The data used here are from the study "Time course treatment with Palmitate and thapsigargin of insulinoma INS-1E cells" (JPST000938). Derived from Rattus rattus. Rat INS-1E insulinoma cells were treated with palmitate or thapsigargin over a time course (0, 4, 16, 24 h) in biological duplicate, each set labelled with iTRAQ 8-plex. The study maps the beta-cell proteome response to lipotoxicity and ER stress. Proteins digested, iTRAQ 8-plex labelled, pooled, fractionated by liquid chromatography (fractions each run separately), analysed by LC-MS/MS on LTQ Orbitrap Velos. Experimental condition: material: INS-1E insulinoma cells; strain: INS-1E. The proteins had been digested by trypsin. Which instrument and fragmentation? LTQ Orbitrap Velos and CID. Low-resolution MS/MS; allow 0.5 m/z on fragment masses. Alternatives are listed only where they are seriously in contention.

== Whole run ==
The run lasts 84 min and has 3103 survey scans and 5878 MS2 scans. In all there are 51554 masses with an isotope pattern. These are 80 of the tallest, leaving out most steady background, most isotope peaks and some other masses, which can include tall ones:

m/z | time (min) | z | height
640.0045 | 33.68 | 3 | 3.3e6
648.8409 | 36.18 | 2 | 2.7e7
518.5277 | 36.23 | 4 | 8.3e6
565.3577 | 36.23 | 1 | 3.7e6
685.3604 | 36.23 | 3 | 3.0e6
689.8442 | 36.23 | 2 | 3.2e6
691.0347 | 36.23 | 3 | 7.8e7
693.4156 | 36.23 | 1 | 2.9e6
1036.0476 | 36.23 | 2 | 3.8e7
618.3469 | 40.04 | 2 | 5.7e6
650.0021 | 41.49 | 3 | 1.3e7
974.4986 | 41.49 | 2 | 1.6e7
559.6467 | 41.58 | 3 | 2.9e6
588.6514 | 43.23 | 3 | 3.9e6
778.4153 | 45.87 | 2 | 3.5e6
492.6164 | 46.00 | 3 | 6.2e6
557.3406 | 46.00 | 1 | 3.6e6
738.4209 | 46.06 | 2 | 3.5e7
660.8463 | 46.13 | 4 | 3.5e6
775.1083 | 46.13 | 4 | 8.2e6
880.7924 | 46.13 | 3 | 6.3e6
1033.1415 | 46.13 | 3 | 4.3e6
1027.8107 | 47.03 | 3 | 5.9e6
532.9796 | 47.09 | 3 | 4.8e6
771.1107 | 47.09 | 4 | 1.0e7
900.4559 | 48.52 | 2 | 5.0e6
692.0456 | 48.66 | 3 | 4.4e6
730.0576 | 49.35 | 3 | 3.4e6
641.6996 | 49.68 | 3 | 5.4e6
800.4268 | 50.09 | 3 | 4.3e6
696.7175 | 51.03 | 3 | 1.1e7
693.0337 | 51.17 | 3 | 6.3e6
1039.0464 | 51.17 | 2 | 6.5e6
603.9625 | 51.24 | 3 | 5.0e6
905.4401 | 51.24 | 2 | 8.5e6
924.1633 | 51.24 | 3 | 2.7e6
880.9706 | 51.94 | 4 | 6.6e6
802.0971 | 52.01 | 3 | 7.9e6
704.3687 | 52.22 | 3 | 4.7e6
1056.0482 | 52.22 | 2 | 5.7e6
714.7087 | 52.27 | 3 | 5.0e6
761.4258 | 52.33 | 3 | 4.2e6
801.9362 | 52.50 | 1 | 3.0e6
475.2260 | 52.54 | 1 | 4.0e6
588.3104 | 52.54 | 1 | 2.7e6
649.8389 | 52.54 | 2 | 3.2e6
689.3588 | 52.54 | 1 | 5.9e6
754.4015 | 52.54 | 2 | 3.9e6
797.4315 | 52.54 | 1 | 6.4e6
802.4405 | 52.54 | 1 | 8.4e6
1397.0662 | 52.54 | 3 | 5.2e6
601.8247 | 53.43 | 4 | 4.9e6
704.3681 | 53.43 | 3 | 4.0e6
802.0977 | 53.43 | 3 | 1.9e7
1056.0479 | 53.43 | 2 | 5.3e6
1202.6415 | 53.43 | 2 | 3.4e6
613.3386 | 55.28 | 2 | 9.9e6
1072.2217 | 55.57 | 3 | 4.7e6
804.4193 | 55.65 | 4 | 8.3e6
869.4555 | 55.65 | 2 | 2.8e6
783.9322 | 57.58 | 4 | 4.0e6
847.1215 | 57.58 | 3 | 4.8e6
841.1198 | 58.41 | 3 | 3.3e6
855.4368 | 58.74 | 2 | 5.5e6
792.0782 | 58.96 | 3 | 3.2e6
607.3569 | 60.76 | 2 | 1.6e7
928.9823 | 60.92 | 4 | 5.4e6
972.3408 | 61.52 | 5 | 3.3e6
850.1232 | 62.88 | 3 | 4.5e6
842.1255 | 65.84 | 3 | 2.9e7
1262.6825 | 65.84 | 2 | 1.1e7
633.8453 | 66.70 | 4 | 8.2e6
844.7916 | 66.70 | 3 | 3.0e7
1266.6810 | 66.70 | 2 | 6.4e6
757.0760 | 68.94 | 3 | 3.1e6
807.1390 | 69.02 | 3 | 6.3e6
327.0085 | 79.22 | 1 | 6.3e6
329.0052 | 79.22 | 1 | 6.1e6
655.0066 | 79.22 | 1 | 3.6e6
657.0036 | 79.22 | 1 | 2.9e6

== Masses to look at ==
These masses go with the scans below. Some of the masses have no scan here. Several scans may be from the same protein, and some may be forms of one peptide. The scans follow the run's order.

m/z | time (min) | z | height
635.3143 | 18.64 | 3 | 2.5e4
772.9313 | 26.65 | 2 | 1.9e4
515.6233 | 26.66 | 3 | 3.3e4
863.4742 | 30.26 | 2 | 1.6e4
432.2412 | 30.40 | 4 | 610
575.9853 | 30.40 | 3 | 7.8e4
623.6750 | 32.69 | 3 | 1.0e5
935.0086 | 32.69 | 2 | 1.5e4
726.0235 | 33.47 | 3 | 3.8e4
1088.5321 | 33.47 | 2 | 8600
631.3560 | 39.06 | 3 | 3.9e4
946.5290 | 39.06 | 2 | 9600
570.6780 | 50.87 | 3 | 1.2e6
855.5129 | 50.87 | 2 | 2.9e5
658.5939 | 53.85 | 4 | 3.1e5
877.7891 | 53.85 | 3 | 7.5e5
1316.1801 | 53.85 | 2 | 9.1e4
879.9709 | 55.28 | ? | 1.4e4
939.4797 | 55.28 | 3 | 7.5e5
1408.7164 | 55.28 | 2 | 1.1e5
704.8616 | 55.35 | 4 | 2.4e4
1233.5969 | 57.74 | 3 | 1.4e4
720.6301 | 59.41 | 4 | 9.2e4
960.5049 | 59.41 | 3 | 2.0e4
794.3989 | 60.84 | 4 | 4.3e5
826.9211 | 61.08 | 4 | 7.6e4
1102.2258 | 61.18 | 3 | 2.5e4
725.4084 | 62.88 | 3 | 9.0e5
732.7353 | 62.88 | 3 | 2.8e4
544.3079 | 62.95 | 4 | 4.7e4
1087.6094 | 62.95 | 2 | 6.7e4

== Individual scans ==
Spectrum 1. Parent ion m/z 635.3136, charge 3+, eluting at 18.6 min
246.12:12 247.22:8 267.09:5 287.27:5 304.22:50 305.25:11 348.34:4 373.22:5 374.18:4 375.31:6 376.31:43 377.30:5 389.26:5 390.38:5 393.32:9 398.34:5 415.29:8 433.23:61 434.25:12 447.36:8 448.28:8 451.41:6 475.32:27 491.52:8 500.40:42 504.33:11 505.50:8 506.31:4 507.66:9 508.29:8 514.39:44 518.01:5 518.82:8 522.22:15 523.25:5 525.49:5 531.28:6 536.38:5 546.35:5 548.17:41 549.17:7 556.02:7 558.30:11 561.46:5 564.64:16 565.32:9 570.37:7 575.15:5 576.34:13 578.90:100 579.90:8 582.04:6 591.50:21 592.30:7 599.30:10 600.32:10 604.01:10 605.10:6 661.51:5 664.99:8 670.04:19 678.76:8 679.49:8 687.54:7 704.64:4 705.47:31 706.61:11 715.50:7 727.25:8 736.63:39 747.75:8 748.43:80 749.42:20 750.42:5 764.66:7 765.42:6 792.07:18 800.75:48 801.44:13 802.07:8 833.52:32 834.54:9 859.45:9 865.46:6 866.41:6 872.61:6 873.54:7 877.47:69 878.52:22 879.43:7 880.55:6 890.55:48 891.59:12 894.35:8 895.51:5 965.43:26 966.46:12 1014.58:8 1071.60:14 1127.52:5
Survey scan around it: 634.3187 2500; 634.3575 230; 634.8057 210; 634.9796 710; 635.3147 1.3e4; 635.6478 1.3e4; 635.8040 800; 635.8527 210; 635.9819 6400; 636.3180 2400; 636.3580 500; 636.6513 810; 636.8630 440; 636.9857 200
Peak assignments: y2 = 304.22; y3-H2O = 415.29; y3 = 433.23; y3 isotope = 434.25; y4 = 504.33; y10++ = 522.22; b2-NH3 = 531.28; y5-NH3 = 558.30; y11++ = 578.90; y13-H2O++ = 670.04; b12++ or y14++ = 736.63; b4 = 748.43; b4 isotope = 749.42; b13-H2O++ = 792.07; b13++ = 800.75; y7 = 801.44; b14++ = 865.46; b7-H2O = 1014.58
ID: [+304.2054]-QDAENVAAPEAAEER
Certainty: moderate
Protein: Eukaryotic translation initiation factor 3 subunit B (Eif3b, Q4G061, Rattus norvegicus), if the peptide is right

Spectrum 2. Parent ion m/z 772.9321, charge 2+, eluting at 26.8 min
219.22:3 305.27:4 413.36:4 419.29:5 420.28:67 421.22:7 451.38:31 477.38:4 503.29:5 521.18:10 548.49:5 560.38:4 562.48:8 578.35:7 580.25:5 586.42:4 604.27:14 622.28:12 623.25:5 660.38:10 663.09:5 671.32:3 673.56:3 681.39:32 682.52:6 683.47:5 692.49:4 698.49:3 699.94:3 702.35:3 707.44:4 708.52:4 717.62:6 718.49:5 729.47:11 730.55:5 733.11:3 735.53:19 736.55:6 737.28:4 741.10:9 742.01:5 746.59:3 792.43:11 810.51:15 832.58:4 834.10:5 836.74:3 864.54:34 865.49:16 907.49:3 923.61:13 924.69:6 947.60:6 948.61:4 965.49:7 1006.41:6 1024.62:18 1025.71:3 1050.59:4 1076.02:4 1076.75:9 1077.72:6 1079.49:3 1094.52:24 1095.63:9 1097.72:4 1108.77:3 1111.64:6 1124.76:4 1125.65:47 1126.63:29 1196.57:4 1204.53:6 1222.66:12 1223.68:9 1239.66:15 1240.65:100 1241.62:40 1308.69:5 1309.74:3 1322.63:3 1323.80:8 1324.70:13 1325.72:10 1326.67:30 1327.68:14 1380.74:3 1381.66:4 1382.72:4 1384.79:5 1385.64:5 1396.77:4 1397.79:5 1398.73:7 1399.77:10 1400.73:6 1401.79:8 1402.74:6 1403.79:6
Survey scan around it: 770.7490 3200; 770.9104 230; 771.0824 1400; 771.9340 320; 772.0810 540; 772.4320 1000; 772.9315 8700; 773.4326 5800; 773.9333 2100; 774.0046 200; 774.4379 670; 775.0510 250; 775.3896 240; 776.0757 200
Peak assignments: b1 = 420.28; b1 isotope = 421.22; y1 = 451.38; b2-H2O = 503.29; b2 = 521.18; y2-H2O = 562.48; b3-H2O = 604.27; b3 = 622.28; b3 isotope = 623.25; y3 = 681.39; y3 isotope = 682.52; a4 = 707.44; b4 = 735.53; b4 isotope = 736.55; y4-H2O = 792.43; y4 = 810.51; b5 = 864.54; b5 isotope = 865.49; y5 = 923.61; y5 isotope = 924.69; b6-H2O = 947.60; b6-H2O isotope = 948.61; b6 = 965.49; y6 = 1024.62; y6 isotope = 1025.71; b7 = 1094.52; b7 isotope = 1095.63; y7 = 1125.65; y7 isotope = 1126.63
ID: [+304.2054]-DTTLETEK[+304.2054]
Certainty: very high
Protein: Nipped-B protein (Nipbl, A0A0G2K0J4, Rattus norvegicus)

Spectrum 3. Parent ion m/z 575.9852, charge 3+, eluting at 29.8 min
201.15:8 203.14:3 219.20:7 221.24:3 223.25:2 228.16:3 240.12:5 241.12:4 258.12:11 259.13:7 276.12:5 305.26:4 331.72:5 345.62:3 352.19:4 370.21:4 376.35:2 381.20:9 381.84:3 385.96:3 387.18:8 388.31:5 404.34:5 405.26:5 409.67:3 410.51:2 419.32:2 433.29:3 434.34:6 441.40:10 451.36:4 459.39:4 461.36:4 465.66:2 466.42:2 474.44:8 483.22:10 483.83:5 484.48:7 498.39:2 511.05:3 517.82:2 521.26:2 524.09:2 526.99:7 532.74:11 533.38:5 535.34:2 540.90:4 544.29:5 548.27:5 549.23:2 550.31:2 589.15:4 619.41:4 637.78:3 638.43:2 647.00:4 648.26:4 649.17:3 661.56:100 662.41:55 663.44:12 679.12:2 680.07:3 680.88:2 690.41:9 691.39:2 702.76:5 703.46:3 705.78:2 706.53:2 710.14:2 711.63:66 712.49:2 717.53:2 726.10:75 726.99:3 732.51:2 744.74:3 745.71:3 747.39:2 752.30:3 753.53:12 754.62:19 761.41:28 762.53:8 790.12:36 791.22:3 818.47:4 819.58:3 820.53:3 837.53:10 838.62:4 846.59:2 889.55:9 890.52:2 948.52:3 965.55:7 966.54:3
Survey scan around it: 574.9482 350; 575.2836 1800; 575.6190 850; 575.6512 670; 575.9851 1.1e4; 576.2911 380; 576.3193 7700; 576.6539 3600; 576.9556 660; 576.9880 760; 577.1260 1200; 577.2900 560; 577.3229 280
Peak assignments: y2-H2O = 258.12; y2 = 276.12; b4++ = 381.20; y3-H2O = 387.18; y4++ = 419.32; b1 = 434.34; y5-H2O++ = 474.44; y5++ = 483.22; y6++ = 532.74; a2 = 535.34; b6++ = 661.56; b7++ = 726.10; b4 = 761.41; b4 isotope = 762.53; b8++ = 790.12; y4 = 837.53; y4 isotope = 838.62; b5 = 889.55; b5 isotope = 890.52; y5 = 965.55; y5 isotope = 966.54
ID: [+304.2054]-EEVVQK[+304.2054]EQE
Certainty: very high
Protein: Eukaryotic translation initiation factor 4H (Eif4h, Q5XI72, Rattus norvegicus)

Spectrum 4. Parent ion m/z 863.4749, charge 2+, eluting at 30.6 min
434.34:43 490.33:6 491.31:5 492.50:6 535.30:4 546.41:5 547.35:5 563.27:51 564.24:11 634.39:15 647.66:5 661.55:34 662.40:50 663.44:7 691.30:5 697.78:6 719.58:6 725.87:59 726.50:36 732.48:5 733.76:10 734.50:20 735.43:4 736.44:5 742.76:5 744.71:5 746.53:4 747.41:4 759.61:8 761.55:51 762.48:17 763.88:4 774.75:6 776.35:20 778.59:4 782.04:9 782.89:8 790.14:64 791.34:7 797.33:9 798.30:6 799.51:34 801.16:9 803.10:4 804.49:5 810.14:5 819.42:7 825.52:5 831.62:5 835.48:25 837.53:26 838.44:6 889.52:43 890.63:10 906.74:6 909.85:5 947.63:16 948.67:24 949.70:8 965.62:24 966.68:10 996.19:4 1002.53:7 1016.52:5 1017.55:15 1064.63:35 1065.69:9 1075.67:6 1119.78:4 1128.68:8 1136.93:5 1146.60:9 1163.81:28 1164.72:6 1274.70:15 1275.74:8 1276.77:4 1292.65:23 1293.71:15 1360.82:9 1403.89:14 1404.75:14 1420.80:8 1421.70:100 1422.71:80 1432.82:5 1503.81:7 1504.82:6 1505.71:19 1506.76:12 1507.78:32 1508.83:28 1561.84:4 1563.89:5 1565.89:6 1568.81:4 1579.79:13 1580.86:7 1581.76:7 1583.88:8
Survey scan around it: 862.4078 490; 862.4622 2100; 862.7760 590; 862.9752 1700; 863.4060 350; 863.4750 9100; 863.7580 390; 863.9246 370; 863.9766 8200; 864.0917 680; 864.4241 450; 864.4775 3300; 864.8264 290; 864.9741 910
The same neutral mass as scan 3, in a different charge state. Shared peaks include that scan's b1, b4, b5, b6++, b8++, y4 and y5.
Peak assignments: b1 = 434.34; a2 = 535.30; b2 = 563.27; b2 isotope = 564.24; a3 = 634.39; b6++ = 661.55; b3 = 662.40; b3 isotope = 663.44; b4 = 761.55; b4 isotope = 762.48; b8++ = 790.14; y4-H2O = 819.42; y4 = 837.53; y4 isotope = 838.44; b5 = 889.52; b5 isotope = 890.63; y5-H2O = 947.63; y5 = 965.62; y5 isotope = 966.68; y6 = 1064.63; y6 isotope = 1065.69; y7-NH3 = 1146.60; y7 = 1163.81; y7 isotope = 1164.72; y8-H2O = 1274.70; y8 = 1292.65; y8 isotope = 1293.71; b7-H2O = 1432.82; b8-NH3 = 1561.84
ID: [+304.2054]-EEVVQK[+304.2054]EQE
Certainty: very high
Protein: Eukaryotic translation initiation factor 4H (Eif4h, Q5XI72, Rattus norvegicus)

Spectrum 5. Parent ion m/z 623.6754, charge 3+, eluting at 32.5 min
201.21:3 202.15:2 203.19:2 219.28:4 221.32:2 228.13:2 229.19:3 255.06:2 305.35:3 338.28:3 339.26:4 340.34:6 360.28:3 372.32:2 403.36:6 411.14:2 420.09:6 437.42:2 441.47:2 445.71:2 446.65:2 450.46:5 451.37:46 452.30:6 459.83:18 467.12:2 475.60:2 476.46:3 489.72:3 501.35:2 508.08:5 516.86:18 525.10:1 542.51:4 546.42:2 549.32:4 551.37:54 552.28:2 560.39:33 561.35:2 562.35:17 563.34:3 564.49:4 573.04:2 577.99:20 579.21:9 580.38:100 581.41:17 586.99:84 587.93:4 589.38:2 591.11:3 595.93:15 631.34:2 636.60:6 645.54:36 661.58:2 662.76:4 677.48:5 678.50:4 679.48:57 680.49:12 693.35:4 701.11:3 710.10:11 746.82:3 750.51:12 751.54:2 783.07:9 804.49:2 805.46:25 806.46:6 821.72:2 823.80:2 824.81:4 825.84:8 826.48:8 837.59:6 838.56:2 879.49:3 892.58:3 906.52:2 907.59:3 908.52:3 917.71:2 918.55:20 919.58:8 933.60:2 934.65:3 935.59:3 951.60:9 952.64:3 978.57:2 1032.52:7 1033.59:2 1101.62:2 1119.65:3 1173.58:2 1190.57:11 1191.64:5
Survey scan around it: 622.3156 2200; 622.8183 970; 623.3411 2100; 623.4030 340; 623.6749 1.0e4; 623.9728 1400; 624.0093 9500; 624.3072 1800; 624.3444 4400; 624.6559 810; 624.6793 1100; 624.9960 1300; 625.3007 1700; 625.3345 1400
Peak assignments: y1 = 451.37; y1 isotope = 452.30; b5++ = 459.83; y6++ = 476.46; b6++ = 516.86; b2 = 549.32; b7-H2O++ = 551.37; b7++ = 560.39; y2-H2O = 562.35; y2 = 580.38; y2 isotope = 581.41; b8-H2O++ = 586.99; b8++ = 595.93; b9++ = 645.54; b3 = 677.48; y3 = 679.48; y3 isotope = 680.49; b10++ = 710.10; y4 = 750.51; y4 isotope = 751.54; b4 = 805.46; b4 isotope = 806.46; y5 = 837.59; y5 isotope = 838.56; b5 = 918.55; b5 isotope = 919.58; y6-H2O = 933.60; y6 = 951.60; y6 isotope = 952.64; b6 = 1032.52; b6 isotope = 1033.59; b7 = 1119.65; b8 = 1190.57; b8 isotope = 1191.64
ID: [+304.2054]-DEQQINSAVEK[+304.2054]
Certainty: very high
Protein: Hydroxysteroid dehydrogenase-like protein 2 (Hsdl2, Q4V8F9, Rattus norvegicus)

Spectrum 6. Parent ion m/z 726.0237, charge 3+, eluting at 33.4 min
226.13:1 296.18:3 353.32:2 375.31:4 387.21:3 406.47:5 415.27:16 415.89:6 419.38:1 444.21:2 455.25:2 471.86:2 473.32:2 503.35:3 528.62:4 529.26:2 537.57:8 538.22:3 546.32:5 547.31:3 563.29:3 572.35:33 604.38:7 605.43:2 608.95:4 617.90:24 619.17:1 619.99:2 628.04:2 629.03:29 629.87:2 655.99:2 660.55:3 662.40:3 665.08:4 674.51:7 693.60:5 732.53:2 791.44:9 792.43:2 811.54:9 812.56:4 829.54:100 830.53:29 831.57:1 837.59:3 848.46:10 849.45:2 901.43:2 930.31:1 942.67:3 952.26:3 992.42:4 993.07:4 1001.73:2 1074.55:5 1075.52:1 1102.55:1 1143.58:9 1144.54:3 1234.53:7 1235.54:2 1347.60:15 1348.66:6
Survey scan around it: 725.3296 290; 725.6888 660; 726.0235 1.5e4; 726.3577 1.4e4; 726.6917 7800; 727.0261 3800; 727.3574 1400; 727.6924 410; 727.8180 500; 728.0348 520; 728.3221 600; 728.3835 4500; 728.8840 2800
Peak assignments: y3 = 375.31; y7++ = 415.27; y4 = 503.35; y5 = 604.38; y5 isotope = 605.43; b8-H2O++ = 608.95; b8++ = 617.90; b3 = 662.40; y11++ = 665.08; b9++ = 674.51; y12++ = 693.60; y6 = 732.53; b4 = 791.44; b4 isotope = 792.43; y7-H2O = 811.54; y7 = 829.54; y7 isotope = 830.53; b12++ = 837.59; b5 = 848.46; b5 isotope = 849.45; y8 = 942.67; b7 = 1074.55; b7 isotope = 1075.52; b8 = 1234.53; b8 isotope = 1235.54; b9 = 1347.60; b9 isotope = 1348.66
ID: [+304.2054]-NQDEGPEC[+57.0215]IPQTQTVR
Certainty: very high
Protein: Desmocollin 2 (Dsc2, D3ZJR7, Rattus norvegicus)

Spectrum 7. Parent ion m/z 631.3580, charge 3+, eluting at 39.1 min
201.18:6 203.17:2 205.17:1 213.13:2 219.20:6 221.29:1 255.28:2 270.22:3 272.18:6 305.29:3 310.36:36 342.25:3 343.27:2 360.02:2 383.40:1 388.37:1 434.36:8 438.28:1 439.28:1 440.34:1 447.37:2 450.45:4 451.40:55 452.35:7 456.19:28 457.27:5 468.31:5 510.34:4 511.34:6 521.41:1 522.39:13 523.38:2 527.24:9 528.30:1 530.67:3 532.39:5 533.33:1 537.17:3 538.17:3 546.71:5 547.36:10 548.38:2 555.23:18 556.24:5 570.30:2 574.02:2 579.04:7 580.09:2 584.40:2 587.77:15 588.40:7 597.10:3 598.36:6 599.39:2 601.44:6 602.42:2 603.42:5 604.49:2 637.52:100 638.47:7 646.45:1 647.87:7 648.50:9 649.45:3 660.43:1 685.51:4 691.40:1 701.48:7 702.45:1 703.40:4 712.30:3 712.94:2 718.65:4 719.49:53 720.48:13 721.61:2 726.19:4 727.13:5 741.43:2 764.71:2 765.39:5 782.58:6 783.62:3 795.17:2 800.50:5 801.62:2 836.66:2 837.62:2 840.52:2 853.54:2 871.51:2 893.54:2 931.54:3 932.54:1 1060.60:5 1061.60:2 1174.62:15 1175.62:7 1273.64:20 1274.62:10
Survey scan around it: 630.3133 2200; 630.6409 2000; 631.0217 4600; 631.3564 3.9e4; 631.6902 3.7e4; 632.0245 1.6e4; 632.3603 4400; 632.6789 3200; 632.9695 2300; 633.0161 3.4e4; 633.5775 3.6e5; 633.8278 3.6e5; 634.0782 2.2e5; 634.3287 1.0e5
Peak assignments: y3++ = 310.36; y1 = 451.40; y1 isotope = 452.35; y2 = 522.39; y2 isotope = 523.38; b2 = 547.36; b2 isotope = 548.38; b8++ or y8++ = 587.77; y3-H2O = 601.44; y3-H2O isotope = 602.42; b9++ = 637.52; b3 = 648.50; b3 isotope = 649.45; y4 = 718.65; b4 = 719.49; b4 isotope = 720.48; b6 = 931.54; b6 isotope = 932.54; b7 = 1060.60; b7 isotope = 1061.60; b8 = 1174.62; b8 isotope = 1175.62; b9 = 1273.64; b9 isotope = 1274.62
ID: [+304.2054]-ELTAPDENVPAK[+304.2054]
Certainty: very high
Protein: DNA topoisomerase 1 (Top1, Q9WUL0, Rattus norvegicus)

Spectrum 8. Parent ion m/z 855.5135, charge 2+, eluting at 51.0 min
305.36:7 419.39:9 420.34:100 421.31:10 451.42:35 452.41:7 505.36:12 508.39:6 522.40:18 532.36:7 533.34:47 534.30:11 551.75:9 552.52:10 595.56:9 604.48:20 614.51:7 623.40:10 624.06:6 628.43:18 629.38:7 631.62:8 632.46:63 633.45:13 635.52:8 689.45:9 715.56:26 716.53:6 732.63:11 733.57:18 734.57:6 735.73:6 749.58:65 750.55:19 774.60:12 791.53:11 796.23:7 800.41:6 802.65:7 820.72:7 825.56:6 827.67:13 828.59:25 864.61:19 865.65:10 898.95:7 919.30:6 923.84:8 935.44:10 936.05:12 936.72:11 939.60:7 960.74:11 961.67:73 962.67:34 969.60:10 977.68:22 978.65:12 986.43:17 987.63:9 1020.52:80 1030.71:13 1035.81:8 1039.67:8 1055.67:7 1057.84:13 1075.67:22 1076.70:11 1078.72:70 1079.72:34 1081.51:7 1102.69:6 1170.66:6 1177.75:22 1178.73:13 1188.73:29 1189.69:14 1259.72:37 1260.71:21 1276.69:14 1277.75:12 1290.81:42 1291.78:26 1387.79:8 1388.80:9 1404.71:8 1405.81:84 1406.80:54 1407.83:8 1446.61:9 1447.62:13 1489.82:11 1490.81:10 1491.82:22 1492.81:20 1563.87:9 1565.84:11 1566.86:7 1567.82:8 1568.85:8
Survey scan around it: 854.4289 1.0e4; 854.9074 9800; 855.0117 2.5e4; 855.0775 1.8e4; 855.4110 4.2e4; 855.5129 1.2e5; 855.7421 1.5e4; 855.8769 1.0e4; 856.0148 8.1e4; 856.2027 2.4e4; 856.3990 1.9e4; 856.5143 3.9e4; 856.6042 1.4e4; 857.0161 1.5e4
Peak assignments: b1 = 420.34; b1 isotope = 421.31; y1 = 451.42; y1 isotope = 452.41; a2 or y2-NH3 = 505.36; y2 = 522.40; b2 = 533.34; b2 isotope = 534.30; a3 = 604.48; b3-H2O = 614.51; b3 = 632.46; b3 isotope = 633.45; y3 = 635.52; b4-H2O = 715.56; b4 = 733.57; b4 isotope = 734.57; y4 = 749.58; y4 isotope = 750.55; b5-H2O = 828.59; y5 = 864.61; y5 isotope = 865.65; b6 = 961.67; b6 isotope = 962.67; y6 = 977.68; y6 isotope = 978.65; b7 = 1075.67; b7 isotope = 1076.70; y7 = 1078.72; y7 isotope = 1079.72; b8-H2O = 1170.66; y8 = 1177.75; y8 isotope = 1178.73; b8 = 1188.73; b8 isotope = 1189.69; b9 = 1259.72; b9 isotope = 1260.71; y9 = 1290.81; y9 isotope = 1291.78
ID: [+304.2054]-DLVTLDNLAK[+304.2054]
Certainty: very high
Protein: Marker of proliferation Ki-67 (Mki67, D4A0Y6, Rattus norvegicus)

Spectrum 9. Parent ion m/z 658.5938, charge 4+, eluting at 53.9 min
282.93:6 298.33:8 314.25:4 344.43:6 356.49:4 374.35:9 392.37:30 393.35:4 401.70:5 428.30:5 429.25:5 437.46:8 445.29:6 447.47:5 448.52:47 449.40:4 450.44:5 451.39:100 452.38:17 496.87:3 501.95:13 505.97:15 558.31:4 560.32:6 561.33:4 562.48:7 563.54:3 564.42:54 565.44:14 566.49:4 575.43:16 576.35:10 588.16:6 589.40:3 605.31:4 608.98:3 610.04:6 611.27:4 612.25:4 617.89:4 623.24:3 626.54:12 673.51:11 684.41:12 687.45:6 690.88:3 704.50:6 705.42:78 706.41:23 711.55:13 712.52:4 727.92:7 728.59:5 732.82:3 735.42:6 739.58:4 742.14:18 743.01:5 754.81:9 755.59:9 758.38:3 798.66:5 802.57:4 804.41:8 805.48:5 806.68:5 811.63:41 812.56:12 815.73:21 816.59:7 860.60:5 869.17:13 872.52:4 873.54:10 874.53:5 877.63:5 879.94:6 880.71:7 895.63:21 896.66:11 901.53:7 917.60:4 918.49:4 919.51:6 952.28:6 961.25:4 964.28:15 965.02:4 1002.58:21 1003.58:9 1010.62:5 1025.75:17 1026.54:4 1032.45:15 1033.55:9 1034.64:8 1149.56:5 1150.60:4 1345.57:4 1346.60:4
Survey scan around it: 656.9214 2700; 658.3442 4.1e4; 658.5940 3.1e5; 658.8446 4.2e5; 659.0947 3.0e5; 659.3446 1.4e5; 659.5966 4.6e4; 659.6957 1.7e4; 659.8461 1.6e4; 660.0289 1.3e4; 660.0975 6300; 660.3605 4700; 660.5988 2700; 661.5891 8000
Peak assignments: b1 = 392.37; b1 isotope = 393.35; y5++ = 448.52; y1 = 451.39; y1 isotope = 452.38; b7++ = 501.95; y6++ = 505.97; y2 = 564.42; y2 isotope = 565.44; b8++ = 575.43; y8++ = 626.54; b4-H2O = 687.45; b10++ = 690.88; b4 = 705.42; b4 isotope = 706.41; y3 = 711.55; y3 isotope = 712.52; y10++ = 742.14; b11++ = 754.81; y4 = 798.66; b12++ = 811.63; y11++ = 815.73; b13++ = 869.17; b6 = 873.54; b6 isotope = 874.53; y5-H2O = 877.63; y5 = 895.63; y5 isotope = 896.66; y14++ = 964.28; b7 = 1002.58; b7 isotope = 1003.58; y6 = 1010.62; b16-H2O++ = 1025.75; b8 = 1149.56; b8 isotope = 1150.60
ID: [+304.2054]-SPSEPAEFC[+57.0215]AQLDPSFIK[+304.2054]
Certainty: very high
Protein: 3-mercaptopyruvate sulfurtransferase (Mpst, P97532, Rattus norvegicus)

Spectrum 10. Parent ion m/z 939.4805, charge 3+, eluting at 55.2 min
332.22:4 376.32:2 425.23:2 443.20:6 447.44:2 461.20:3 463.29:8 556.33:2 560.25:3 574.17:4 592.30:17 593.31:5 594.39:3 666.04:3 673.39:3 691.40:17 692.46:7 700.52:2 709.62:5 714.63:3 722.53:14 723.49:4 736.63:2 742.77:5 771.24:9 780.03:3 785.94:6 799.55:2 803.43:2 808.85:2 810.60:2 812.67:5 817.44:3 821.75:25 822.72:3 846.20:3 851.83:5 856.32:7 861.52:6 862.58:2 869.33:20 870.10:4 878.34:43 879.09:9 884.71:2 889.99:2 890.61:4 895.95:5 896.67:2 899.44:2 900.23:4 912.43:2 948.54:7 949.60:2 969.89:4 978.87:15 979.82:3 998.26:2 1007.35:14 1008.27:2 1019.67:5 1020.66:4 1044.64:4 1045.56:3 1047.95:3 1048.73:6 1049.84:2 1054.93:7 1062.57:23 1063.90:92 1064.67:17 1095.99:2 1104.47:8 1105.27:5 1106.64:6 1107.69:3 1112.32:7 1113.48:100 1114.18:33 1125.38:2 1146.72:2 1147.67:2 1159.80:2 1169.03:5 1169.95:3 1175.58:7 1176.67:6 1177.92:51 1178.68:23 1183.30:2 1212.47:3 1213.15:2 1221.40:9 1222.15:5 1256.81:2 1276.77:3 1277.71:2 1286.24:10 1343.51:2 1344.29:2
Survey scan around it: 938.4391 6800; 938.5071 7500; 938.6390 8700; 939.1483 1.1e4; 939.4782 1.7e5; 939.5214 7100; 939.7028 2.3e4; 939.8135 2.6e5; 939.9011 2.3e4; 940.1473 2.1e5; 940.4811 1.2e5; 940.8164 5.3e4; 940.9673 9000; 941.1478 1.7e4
Peak assignments: b2 = 447.44; y4 = 463.29; y5 = 592.30; y5 isotope = 593.31; y6-H2O = 673.39; y6 = 691.40; y6 isotope = 692.46; b4 = 722.53; b4 isotope = 723.49; b12++ = 771.24; b13++ = 821.75; y8 = 861.52; y8 isotope = 862.58; b14-H2O++ = 869.33; b14++ = 878.34; b16++ = 978.87; b17++ = 1007.35; b7 = 1019.67; b7 isotope = 1020.66; y10 = 1062.57; b18++ = 1063.90; b19-H2O++ or b19-NH3++ = 1104.47; b8 = 1106.64; b8 isotope = 1107.69; b19++ = 1113.48; y11 = 1175.58; b20++ = 1177.92; b21++ or y23++ = 1221.40
ID: [+304.2054]-AAFQPEASPSHLTLNSGLVESEDL
Certainty: very high
Protein: Palladin, cytoskeletal associated protein (Palld, A0A8I6ADX4, Rattus norvegicus)

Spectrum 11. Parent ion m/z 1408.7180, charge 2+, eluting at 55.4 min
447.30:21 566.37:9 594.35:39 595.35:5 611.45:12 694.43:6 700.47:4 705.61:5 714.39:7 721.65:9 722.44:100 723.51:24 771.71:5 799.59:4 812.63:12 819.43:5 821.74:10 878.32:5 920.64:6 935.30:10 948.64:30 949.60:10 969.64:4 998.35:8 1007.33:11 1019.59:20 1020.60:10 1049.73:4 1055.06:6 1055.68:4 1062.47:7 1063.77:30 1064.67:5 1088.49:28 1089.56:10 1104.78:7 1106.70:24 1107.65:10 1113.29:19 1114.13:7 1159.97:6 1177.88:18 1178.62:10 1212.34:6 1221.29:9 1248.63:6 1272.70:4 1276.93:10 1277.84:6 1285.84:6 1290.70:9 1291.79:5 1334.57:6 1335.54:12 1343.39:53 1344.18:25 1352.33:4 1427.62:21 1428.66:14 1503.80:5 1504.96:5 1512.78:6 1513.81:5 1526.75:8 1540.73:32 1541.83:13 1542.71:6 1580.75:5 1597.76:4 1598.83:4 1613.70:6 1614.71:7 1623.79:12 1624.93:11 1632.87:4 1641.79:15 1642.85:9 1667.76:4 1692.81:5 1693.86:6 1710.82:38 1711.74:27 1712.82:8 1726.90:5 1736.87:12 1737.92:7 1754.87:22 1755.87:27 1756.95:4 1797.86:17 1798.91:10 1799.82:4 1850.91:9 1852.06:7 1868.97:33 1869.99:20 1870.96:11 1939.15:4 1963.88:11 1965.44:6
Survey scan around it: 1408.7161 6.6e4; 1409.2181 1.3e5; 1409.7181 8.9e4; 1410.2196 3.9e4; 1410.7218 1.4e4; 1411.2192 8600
Same neutral mass as scan 10, in a different charge state and at about the same time. Recurring here: scan 10's b2, b4, b7, b8, b18++, b19++, b20++ and y10.
Peak assignments: b2 = 447.30; a3 = 566.37; b3 = 594.35; b3 isotope = 595.35; a4 = 694.43; b4 = 722.44; b4 isotope = 723.51; b5 = 819.43; a6 = 920.64; y18++ or b15++ = 935.30; b6 or y9 = 948.64; b7 = 1019.59; b7 isotope = 1020.60; y10 = 1062.47; b18++ = 1063.77; b8-H2O = 1088.49; b8 = 1106.70; b8 isotope = 1107.65; b19++ = 1113.29; b20++ = 1177.88; y23++ or b21++ = 1221.29; b10-H2O = 1272.70; b10 = 1290.70; b10 isotope = 1291.79; b23++ = 1343.39; b11 = 1427.62; b11 isotope = 1428.66; a12 = 1512.78; y14 = 1526.75; b12 = 1540.73; b12 isotope = 1541.83; y15 = 1613.70; y15 isotope = 1614.71; b13-H2O = 1623.79; b13-H2O isotope = 1624.93; b13 = 1641.79; b13 isotope = 1642.85; y16-H2O = 1692.81; y16-NH3 = 1693.86; y16 = 1710.82; y16 isotope = 1711.74; a14 = 1726.90; b14-H2O = 1736.87; b14 = 1754.87; b14 isotope = 1755.87; y17 = 1797.86; y17 isotope = 1798.91; b15-H2O or y18-H2O = 1850.91; y18 or b15 = 1868.97
ID: [+304.2054]-AAFQPEASPSHLTLNSGLVESEDL
Certainty: very high
Protein: Palladin, cytoskeletal associated protein (Palld, A0A8I6ADX4, Rattus norvegicus)

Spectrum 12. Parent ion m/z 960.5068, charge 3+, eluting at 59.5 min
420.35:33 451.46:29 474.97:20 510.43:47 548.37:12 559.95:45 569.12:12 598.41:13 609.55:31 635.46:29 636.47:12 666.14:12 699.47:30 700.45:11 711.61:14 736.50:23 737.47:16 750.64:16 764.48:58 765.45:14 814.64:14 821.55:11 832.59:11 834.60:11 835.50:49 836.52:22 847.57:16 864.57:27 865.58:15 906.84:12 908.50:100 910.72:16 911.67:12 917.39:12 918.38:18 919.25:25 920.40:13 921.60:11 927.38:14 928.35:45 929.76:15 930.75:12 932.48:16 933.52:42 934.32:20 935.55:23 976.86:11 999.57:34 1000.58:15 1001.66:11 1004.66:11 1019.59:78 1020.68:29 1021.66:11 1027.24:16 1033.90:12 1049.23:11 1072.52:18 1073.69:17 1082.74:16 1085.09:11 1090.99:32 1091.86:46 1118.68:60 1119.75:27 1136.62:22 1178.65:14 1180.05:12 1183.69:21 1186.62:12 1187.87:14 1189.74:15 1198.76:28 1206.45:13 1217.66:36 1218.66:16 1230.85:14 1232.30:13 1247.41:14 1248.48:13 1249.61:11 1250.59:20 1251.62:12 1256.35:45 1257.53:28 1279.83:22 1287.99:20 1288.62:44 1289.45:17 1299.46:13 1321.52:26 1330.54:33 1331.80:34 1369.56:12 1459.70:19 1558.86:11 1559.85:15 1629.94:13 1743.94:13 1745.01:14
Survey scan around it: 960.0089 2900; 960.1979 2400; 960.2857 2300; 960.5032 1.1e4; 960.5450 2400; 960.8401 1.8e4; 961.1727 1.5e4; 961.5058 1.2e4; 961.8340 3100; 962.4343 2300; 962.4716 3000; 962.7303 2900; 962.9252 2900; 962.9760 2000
Peak assignments: b1 = 420.35; y1 = 451.46; b7++ = 510.43; b8++ = 559.95; y2 = 598.41; b9++ = 609.55; b10++ = 666.14; y3 = 699.47; y3 isotope = 700.45; b4 = 764.48; b4 isotope = 765.45; b5 = 835.50; b5 isotope = 836.52; y5 = 928.35; b16++ = 976.86; y6 = 999.57; y6 isotope = 1000.58; b7 = 1019.59; b7 isotope = 1020.68; b17++ = 1033.90; b18++ = 1090.99; b8 = 1118.68; b8 isotope = 1119.75; y7 = 1136.62; a9 = 1189.74; b9 = 1217.66; b9 isotope = 1218.66; y20++ = 1230.85; y8 = 1250.59; y8 isotope = 1251.62; b12 = 1558.86; b13 = 1629.94; b14 or y13-H2O = 1743.94
ID: [+304.2054]-DTQDALAVVIEVANHANDTM[+15.9949]K[+304.2054]
Certainty: very high
Protein: FYVE, RhoGEF and PH domain containing 6 (Fgd6, A0A0G2K7L6, Rattus norvegicus)

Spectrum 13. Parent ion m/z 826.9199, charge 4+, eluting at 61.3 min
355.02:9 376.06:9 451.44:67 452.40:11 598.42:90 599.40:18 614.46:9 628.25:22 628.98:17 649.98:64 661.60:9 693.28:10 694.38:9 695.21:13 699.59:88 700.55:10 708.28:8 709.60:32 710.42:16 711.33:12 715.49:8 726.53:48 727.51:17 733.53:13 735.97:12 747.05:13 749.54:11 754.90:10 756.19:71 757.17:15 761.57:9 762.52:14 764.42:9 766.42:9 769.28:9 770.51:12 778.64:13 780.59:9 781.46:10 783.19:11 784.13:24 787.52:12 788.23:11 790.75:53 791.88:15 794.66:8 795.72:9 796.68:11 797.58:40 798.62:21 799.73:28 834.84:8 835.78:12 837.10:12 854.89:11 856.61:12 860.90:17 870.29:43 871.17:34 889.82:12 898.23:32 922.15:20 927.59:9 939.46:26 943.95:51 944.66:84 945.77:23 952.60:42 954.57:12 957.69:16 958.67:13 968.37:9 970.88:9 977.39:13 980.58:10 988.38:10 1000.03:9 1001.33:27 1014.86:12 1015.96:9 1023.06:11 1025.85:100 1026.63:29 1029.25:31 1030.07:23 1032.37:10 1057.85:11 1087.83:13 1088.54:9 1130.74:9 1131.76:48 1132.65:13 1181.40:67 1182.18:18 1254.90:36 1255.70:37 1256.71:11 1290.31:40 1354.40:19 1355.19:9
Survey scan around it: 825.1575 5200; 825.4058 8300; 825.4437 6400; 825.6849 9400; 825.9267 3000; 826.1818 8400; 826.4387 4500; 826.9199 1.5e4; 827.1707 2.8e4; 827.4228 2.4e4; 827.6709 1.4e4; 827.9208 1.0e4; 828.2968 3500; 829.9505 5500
Peak assignments: y1 = 451.44; y1 isotope = 452.40; y2 = 598.42; y2 isotope = 599.40; b9++ = 649.98; b10++ = 699.59; y3 = 726.53; y3 isotope = 727.51; b11++ = 756.19; y4-NH3 = 780.59; y4 = 797.58; y4 isotope = 798.62; b12++ = 799.73; b5 = 856.61; b14++ = 870.29; y13++ = 898.23; y5-NH3 = 927.59; b15++ = 943.95; y5 = 944.66; y5 isotope = 945.77; y14++ = 954.57; b16++ = 1025.85; b18++ = 1131.76; b19++ = 1181.40; b20++ = 1254.90; y8 = 1255.70; y8 isotope = 1256.71; b21++ = 1290.31; b22++ = 1354.40
ID: [+304.2054]-HGEEVTPEDVLSAAM[+15.9949]YPDVFAQFK[+304.2054]
Certainty: very high
Protein: Pyruvate carboxylase, mitochondrial (Pc, P52873, Rattus norvegicus)

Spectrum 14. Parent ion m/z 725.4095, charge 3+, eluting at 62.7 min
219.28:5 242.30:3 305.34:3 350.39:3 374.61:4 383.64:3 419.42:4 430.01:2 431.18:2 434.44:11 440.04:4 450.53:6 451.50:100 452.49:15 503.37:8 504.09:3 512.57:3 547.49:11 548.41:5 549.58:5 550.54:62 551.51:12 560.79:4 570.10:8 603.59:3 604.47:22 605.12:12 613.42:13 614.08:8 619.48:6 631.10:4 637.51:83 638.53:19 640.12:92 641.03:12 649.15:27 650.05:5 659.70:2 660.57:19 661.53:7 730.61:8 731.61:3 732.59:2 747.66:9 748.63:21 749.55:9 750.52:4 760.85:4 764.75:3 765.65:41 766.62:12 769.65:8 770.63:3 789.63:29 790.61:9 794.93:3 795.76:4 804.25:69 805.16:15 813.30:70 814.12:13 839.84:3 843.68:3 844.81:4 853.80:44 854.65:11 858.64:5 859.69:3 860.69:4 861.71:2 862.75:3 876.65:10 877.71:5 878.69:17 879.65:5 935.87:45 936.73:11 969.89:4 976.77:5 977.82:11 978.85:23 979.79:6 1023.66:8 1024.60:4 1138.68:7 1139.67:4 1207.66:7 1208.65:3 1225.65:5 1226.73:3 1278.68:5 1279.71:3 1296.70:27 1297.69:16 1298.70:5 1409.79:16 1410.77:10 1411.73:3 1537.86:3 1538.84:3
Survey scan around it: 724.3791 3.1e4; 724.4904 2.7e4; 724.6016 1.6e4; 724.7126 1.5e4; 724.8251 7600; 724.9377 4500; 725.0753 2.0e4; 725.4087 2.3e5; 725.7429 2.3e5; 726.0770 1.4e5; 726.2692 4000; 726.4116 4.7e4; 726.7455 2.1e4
Peak assignments: b1 or y1-NH3 = 434.44; y5++ = 440.04; y1 = 451.50; y1 isotope = 452.49; b2 = 547.49; b2 isotope = 548.41; y2 = 550.54; y2 isotope = 551.51; b7++ = 570.10; b8-H2O++ = 604.47; b8++ = 613.42; y3 = 637.51; y3 isotope = 638.53; b9-H2O++ = 640.12; b9++ = 649.15; b3 = 660.57; b3 isotope = 661.53; y4-H2O = 747.66; y4-NH3 = 748.63; y4-NH3 isotope = 749.55; y4 = 765.65; y4 isotope = 766.62; b11++ = 769.65; b4 = 789.63; b4 isotope = 790.61; b12-H2O++ = 804.25; b12++ = 813.30; b13-H2O++ = 853.80; b5-H2O = 858.64; b5-H2O isotope = 859.69; y5-H2O = 860.69; b5 = 876.65; b5 isotope = 877.71; y5 = 878.69; y5 isotope = 879.65; b6 = 1023.66; b6 isotope = 1024.60; b7 = 1138.68; b7 isotope = 1139.67; b9 = 1296.70; b9 isotope = 1297.69; b10 = 1409.79; b10 isotope = 1410.77; b11 = 1537.86; b11 isotope = 1538.84
ID: [+304.2054]-ELLESFDSALQSVK[+304.2054]
Certainty: very high
Protein: E3 SUMO-protein ligase RanBP2 (Ranbp2, A0A8I5YC36, Rattus norvegicus)

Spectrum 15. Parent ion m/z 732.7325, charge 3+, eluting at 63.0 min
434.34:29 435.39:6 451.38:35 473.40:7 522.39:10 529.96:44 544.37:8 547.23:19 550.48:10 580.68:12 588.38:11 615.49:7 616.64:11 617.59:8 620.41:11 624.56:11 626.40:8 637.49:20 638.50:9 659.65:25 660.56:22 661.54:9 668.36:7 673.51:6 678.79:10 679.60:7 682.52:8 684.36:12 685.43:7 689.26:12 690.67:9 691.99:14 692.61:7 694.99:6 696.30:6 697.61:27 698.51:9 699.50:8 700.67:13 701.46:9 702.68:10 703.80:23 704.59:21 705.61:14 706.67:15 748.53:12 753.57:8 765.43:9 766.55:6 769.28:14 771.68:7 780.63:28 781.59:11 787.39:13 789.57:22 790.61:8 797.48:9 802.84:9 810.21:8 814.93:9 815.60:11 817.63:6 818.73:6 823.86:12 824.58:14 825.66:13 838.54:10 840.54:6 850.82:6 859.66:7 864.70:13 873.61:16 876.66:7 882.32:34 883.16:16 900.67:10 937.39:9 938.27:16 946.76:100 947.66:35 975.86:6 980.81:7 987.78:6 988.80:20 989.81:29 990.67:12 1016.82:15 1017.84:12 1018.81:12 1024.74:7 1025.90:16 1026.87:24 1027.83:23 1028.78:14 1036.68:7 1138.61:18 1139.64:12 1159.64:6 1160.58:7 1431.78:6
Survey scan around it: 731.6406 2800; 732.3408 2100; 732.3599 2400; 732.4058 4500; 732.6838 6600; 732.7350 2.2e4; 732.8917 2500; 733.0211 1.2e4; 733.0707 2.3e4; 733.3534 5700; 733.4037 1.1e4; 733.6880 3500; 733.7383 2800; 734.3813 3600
Relative to scan 14, the neutral mass is about 21.97 Da heavier. Shared peaks include that scan's b4, b5, y1, y2, y3 and y4. Moved by the same mass, divided by the ion's charge: that scan's b7 to 1160.58, b8++ to 624.56, b10 to 1431.78, b11++ to 780.63.
Peak assignments: b1 = 434.34; b1 isotope = 435.39; y1 = 451.38; y2 = 550.48; b8-H2O++ = 615.49; b8++ = 624.56; y3 = 637.49; y3 isotope = 638.50; y4-NH3 = 748.53; y4 = 765.43; y4 isotope = 766.55; y11++ = 769.28; b11++ = 780.63; b4 = 789.57; b4 isotope = 790.61; b13-H2O++ = 864.70; b5 = 876.66; y13++ = 882.32; y7 = 1036.68; b7 = 1160.58; b10 = 1431.78
ID: [+304.2054]-ELLESFDSALQSVK[+304.2054] + a sodium ion in place of a proton (+21.982 Da) (site open)
Certainty: high
Protein: E3 SUMO-protein ligase RanBP2 (Ranbp2, A0A8I5YC36, Rattus norvegicus)

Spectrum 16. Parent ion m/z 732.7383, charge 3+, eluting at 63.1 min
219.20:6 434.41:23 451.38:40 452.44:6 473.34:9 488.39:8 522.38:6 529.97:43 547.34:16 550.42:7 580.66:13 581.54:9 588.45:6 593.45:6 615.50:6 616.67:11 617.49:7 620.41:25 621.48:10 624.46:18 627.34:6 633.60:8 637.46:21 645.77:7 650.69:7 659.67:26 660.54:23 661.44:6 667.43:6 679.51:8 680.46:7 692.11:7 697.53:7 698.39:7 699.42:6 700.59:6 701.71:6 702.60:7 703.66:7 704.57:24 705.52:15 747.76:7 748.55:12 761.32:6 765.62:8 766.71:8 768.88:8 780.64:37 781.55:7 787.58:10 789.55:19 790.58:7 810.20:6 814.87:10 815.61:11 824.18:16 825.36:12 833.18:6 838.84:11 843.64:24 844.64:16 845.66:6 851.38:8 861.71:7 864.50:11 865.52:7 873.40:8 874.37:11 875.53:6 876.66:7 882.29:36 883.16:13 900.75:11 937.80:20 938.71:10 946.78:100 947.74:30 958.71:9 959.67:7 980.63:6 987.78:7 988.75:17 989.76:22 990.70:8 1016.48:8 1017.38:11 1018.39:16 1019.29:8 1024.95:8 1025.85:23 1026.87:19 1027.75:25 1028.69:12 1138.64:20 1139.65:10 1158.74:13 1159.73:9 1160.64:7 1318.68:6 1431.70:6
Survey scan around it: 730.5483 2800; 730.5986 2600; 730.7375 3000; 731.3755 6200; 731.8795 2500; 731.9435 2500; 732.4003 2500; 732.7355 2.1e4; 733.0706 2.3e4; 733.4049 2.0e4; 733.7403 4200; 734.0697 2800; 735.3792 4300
Same precursor as scan 15 and at about the same time. The peaks in common include that scan's b10, b11++, y1, y2, y3, y4, y11++ and y13++.
Peak assignments: b1 = 434.41; y1 = 451.38; y1 isotope = 452.44; b2 = 547.34; y2 = 550.42; b8-H2O++ = 615.50; y3-NH3 = 620.41; y3-NH3 isotope = 621.48; b8++ = 624.46; y3 = 637.46; y10++ = 704.57; y4-NH3 = 748.55; y4 = 765.62; y11++ = 768.88; b11++ = 780.64; b4 = 789.55; b4 isotope = 790.58; b12++ = 824.18; b13-H2O++ = 864.50; b5 = 876.66; y13++ = 882.29; b7 = 1160.64; b9 = 1318.68; b10 = 1431.70
ID: [+304.2054]-ELLESFDSALQSVK[+304.2054] plus a sodium ion in place of a proton (+21.982 Da), site not determined
Certainty: high
Protein: E3 SUMO-protein ligase RanBP2 (Ranbp2, A0A8I5YC36, Rattus norvegicus)

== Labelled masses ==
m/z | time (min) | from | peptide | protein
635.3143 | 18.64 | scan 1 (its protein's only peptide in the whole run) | [+304.2054]-QDAENVAAPEAAEER (uncertain) | Eif3b, if the peptide is right (rests on one peptide)
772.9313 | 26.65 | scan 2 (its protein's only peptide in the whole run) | [+304.2054]-DTTLETEK[+304.2054] | Nipbl (rests on one peptide)
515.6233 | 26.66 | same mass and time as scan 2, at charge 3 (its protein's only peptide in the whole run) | [+304.2054]-DTTLETEK[+304.2054] | Nipbl (rests on one peptide)
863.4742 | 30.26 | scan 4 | [+304.2054]-EEVVQK[+304.2054]EQE | Eif4h
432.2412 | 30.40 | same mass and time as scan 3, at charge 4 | [+304.2054]-EEVVQK[+304.2054]EQE | Eif4h
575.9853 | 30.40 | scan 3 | [+304.2054]-EEVVQK[+304.2054]EQE | Eif4h
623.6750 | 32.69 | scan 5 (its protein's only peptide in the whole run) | [+304.2054]-DEQQINSAVEK[+304.2054] | Hsdl2 (rests on one peptide)
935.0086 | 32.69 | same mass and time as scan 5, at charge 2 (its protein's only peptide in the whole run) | [+304.2054]-DEQQINSAVEK[+304.2054] | Hsdl2 (rests on one peptide)
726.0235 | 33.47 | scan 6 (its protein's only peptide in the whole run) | [+304.2054]-NQDEGPEC[+57.0215]IPQTQTVR | Dsc2 (rests on one peptide)
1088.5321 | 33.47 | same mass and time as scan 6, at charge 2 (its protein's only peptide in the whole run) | [+304.2054]-NQDEGPEC[+57.0215]IPQTQTVR | Dsc2 (rests on one peptide)
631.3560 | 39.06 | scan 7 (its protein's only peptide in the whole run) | [+304.2054]-ELTAPDENVPAK[+304.2054] | Top1 (rests on one peptide)
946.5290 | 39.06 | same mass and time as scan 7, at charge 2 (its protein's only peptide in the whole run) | [+304.2054]-ELTAPDENVPAK[+304.2054] | Top1 (rests on one peptide)
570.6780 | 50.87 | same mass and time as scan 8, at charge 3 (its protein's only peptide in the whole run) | [+304.2054]-DLVTLDNLAK[+304.2054] | Mki67 (rests on one peptide)
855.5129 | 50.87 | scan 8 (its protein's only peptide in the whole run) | [+304.2054]-DLVTLDNLAK[+304.2054] | Mki67 (rests on one peptide)
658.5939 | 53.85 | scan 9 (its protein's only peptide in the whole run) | [+304.2054]-SPSEPAEFC[+57.0215]AQLDPSFIK[+304.2054] | Mpst (rests on one peptide)
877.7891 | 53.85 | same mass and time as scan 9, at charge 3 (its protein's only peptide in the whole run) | [+304.2054]-SPSEPAEFC[+57.0215]AQLDPSFIK[+304.2054] | Mpst (rests on one peptide)
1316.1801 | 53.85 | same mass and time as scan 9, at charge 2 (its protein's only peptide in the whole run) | [+304.2054]-SPSEPAEFC[+57.0215]AQLDPSFIK[+304.2054] | Mpst (rests on one peptide)
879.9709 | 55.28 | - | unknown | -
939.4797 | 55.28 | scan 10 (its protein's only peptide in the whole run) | [+304.2054]-AAFQPEASPSHLTLNSGLVESEDL | Palld (rests on one peptide)
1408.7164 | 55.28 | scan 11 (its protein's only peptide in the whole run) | [+304.2054]-AAFQPEASPSHLTLNSGLVESEDL | Palld (rests on one peptide)
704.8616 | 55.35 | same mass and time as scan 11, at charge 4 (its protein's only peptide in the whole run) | [+304.2054]-AAFQPEASPSHLTLNSGLVESEDL | Palld (rests on one peptide)
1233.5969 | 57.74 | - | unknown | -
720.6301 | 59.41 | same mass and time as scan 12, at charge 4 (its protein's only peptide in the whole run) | [+304.2054]-DTQDALAVVIEVANHANDTM[+15.9949]K[+304.2054] | Fgd6 (rests on one peptide)
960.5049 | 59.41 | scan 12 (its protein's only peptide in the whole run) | [+304.2054]-DTQDALAVVIEVANHANDTM[+15.9949]K[+304.2054] | Fgd6 (rests on one peptide)
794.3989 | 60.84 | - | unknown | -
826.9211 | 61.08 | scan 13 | [+304.2054]-HGEEVTPEDVLSAAM[+15.9949]YPDVFAQFK[+304.2054] | Pc
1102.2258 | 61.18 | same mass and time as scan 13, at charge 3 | [+304.2054]-HGEEVTPEDVLSAAM[+15.9949]YPDVFAQFK[+304.2054] | Pc
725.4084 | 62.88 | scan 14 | [+304.2054]-ELLESFDSALQSVK[+304.2054] | Ranbp2
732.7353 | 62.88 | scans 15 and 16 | [+304.2054]-ELLESFDSALQSVK[+304.2054] with a sodium ion in place of a proton (+21.982 Da); the site is not settled | Ranbp2
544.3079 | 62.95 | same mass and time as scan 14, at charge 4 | [+304.2054]-ELLESFDSALQSVK[+304.2054] | Ranbp2
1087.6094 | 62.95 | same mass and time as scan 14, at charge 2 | [+304.2054]-ELLESFDSALQSVK[+304.2054] | Ranbp2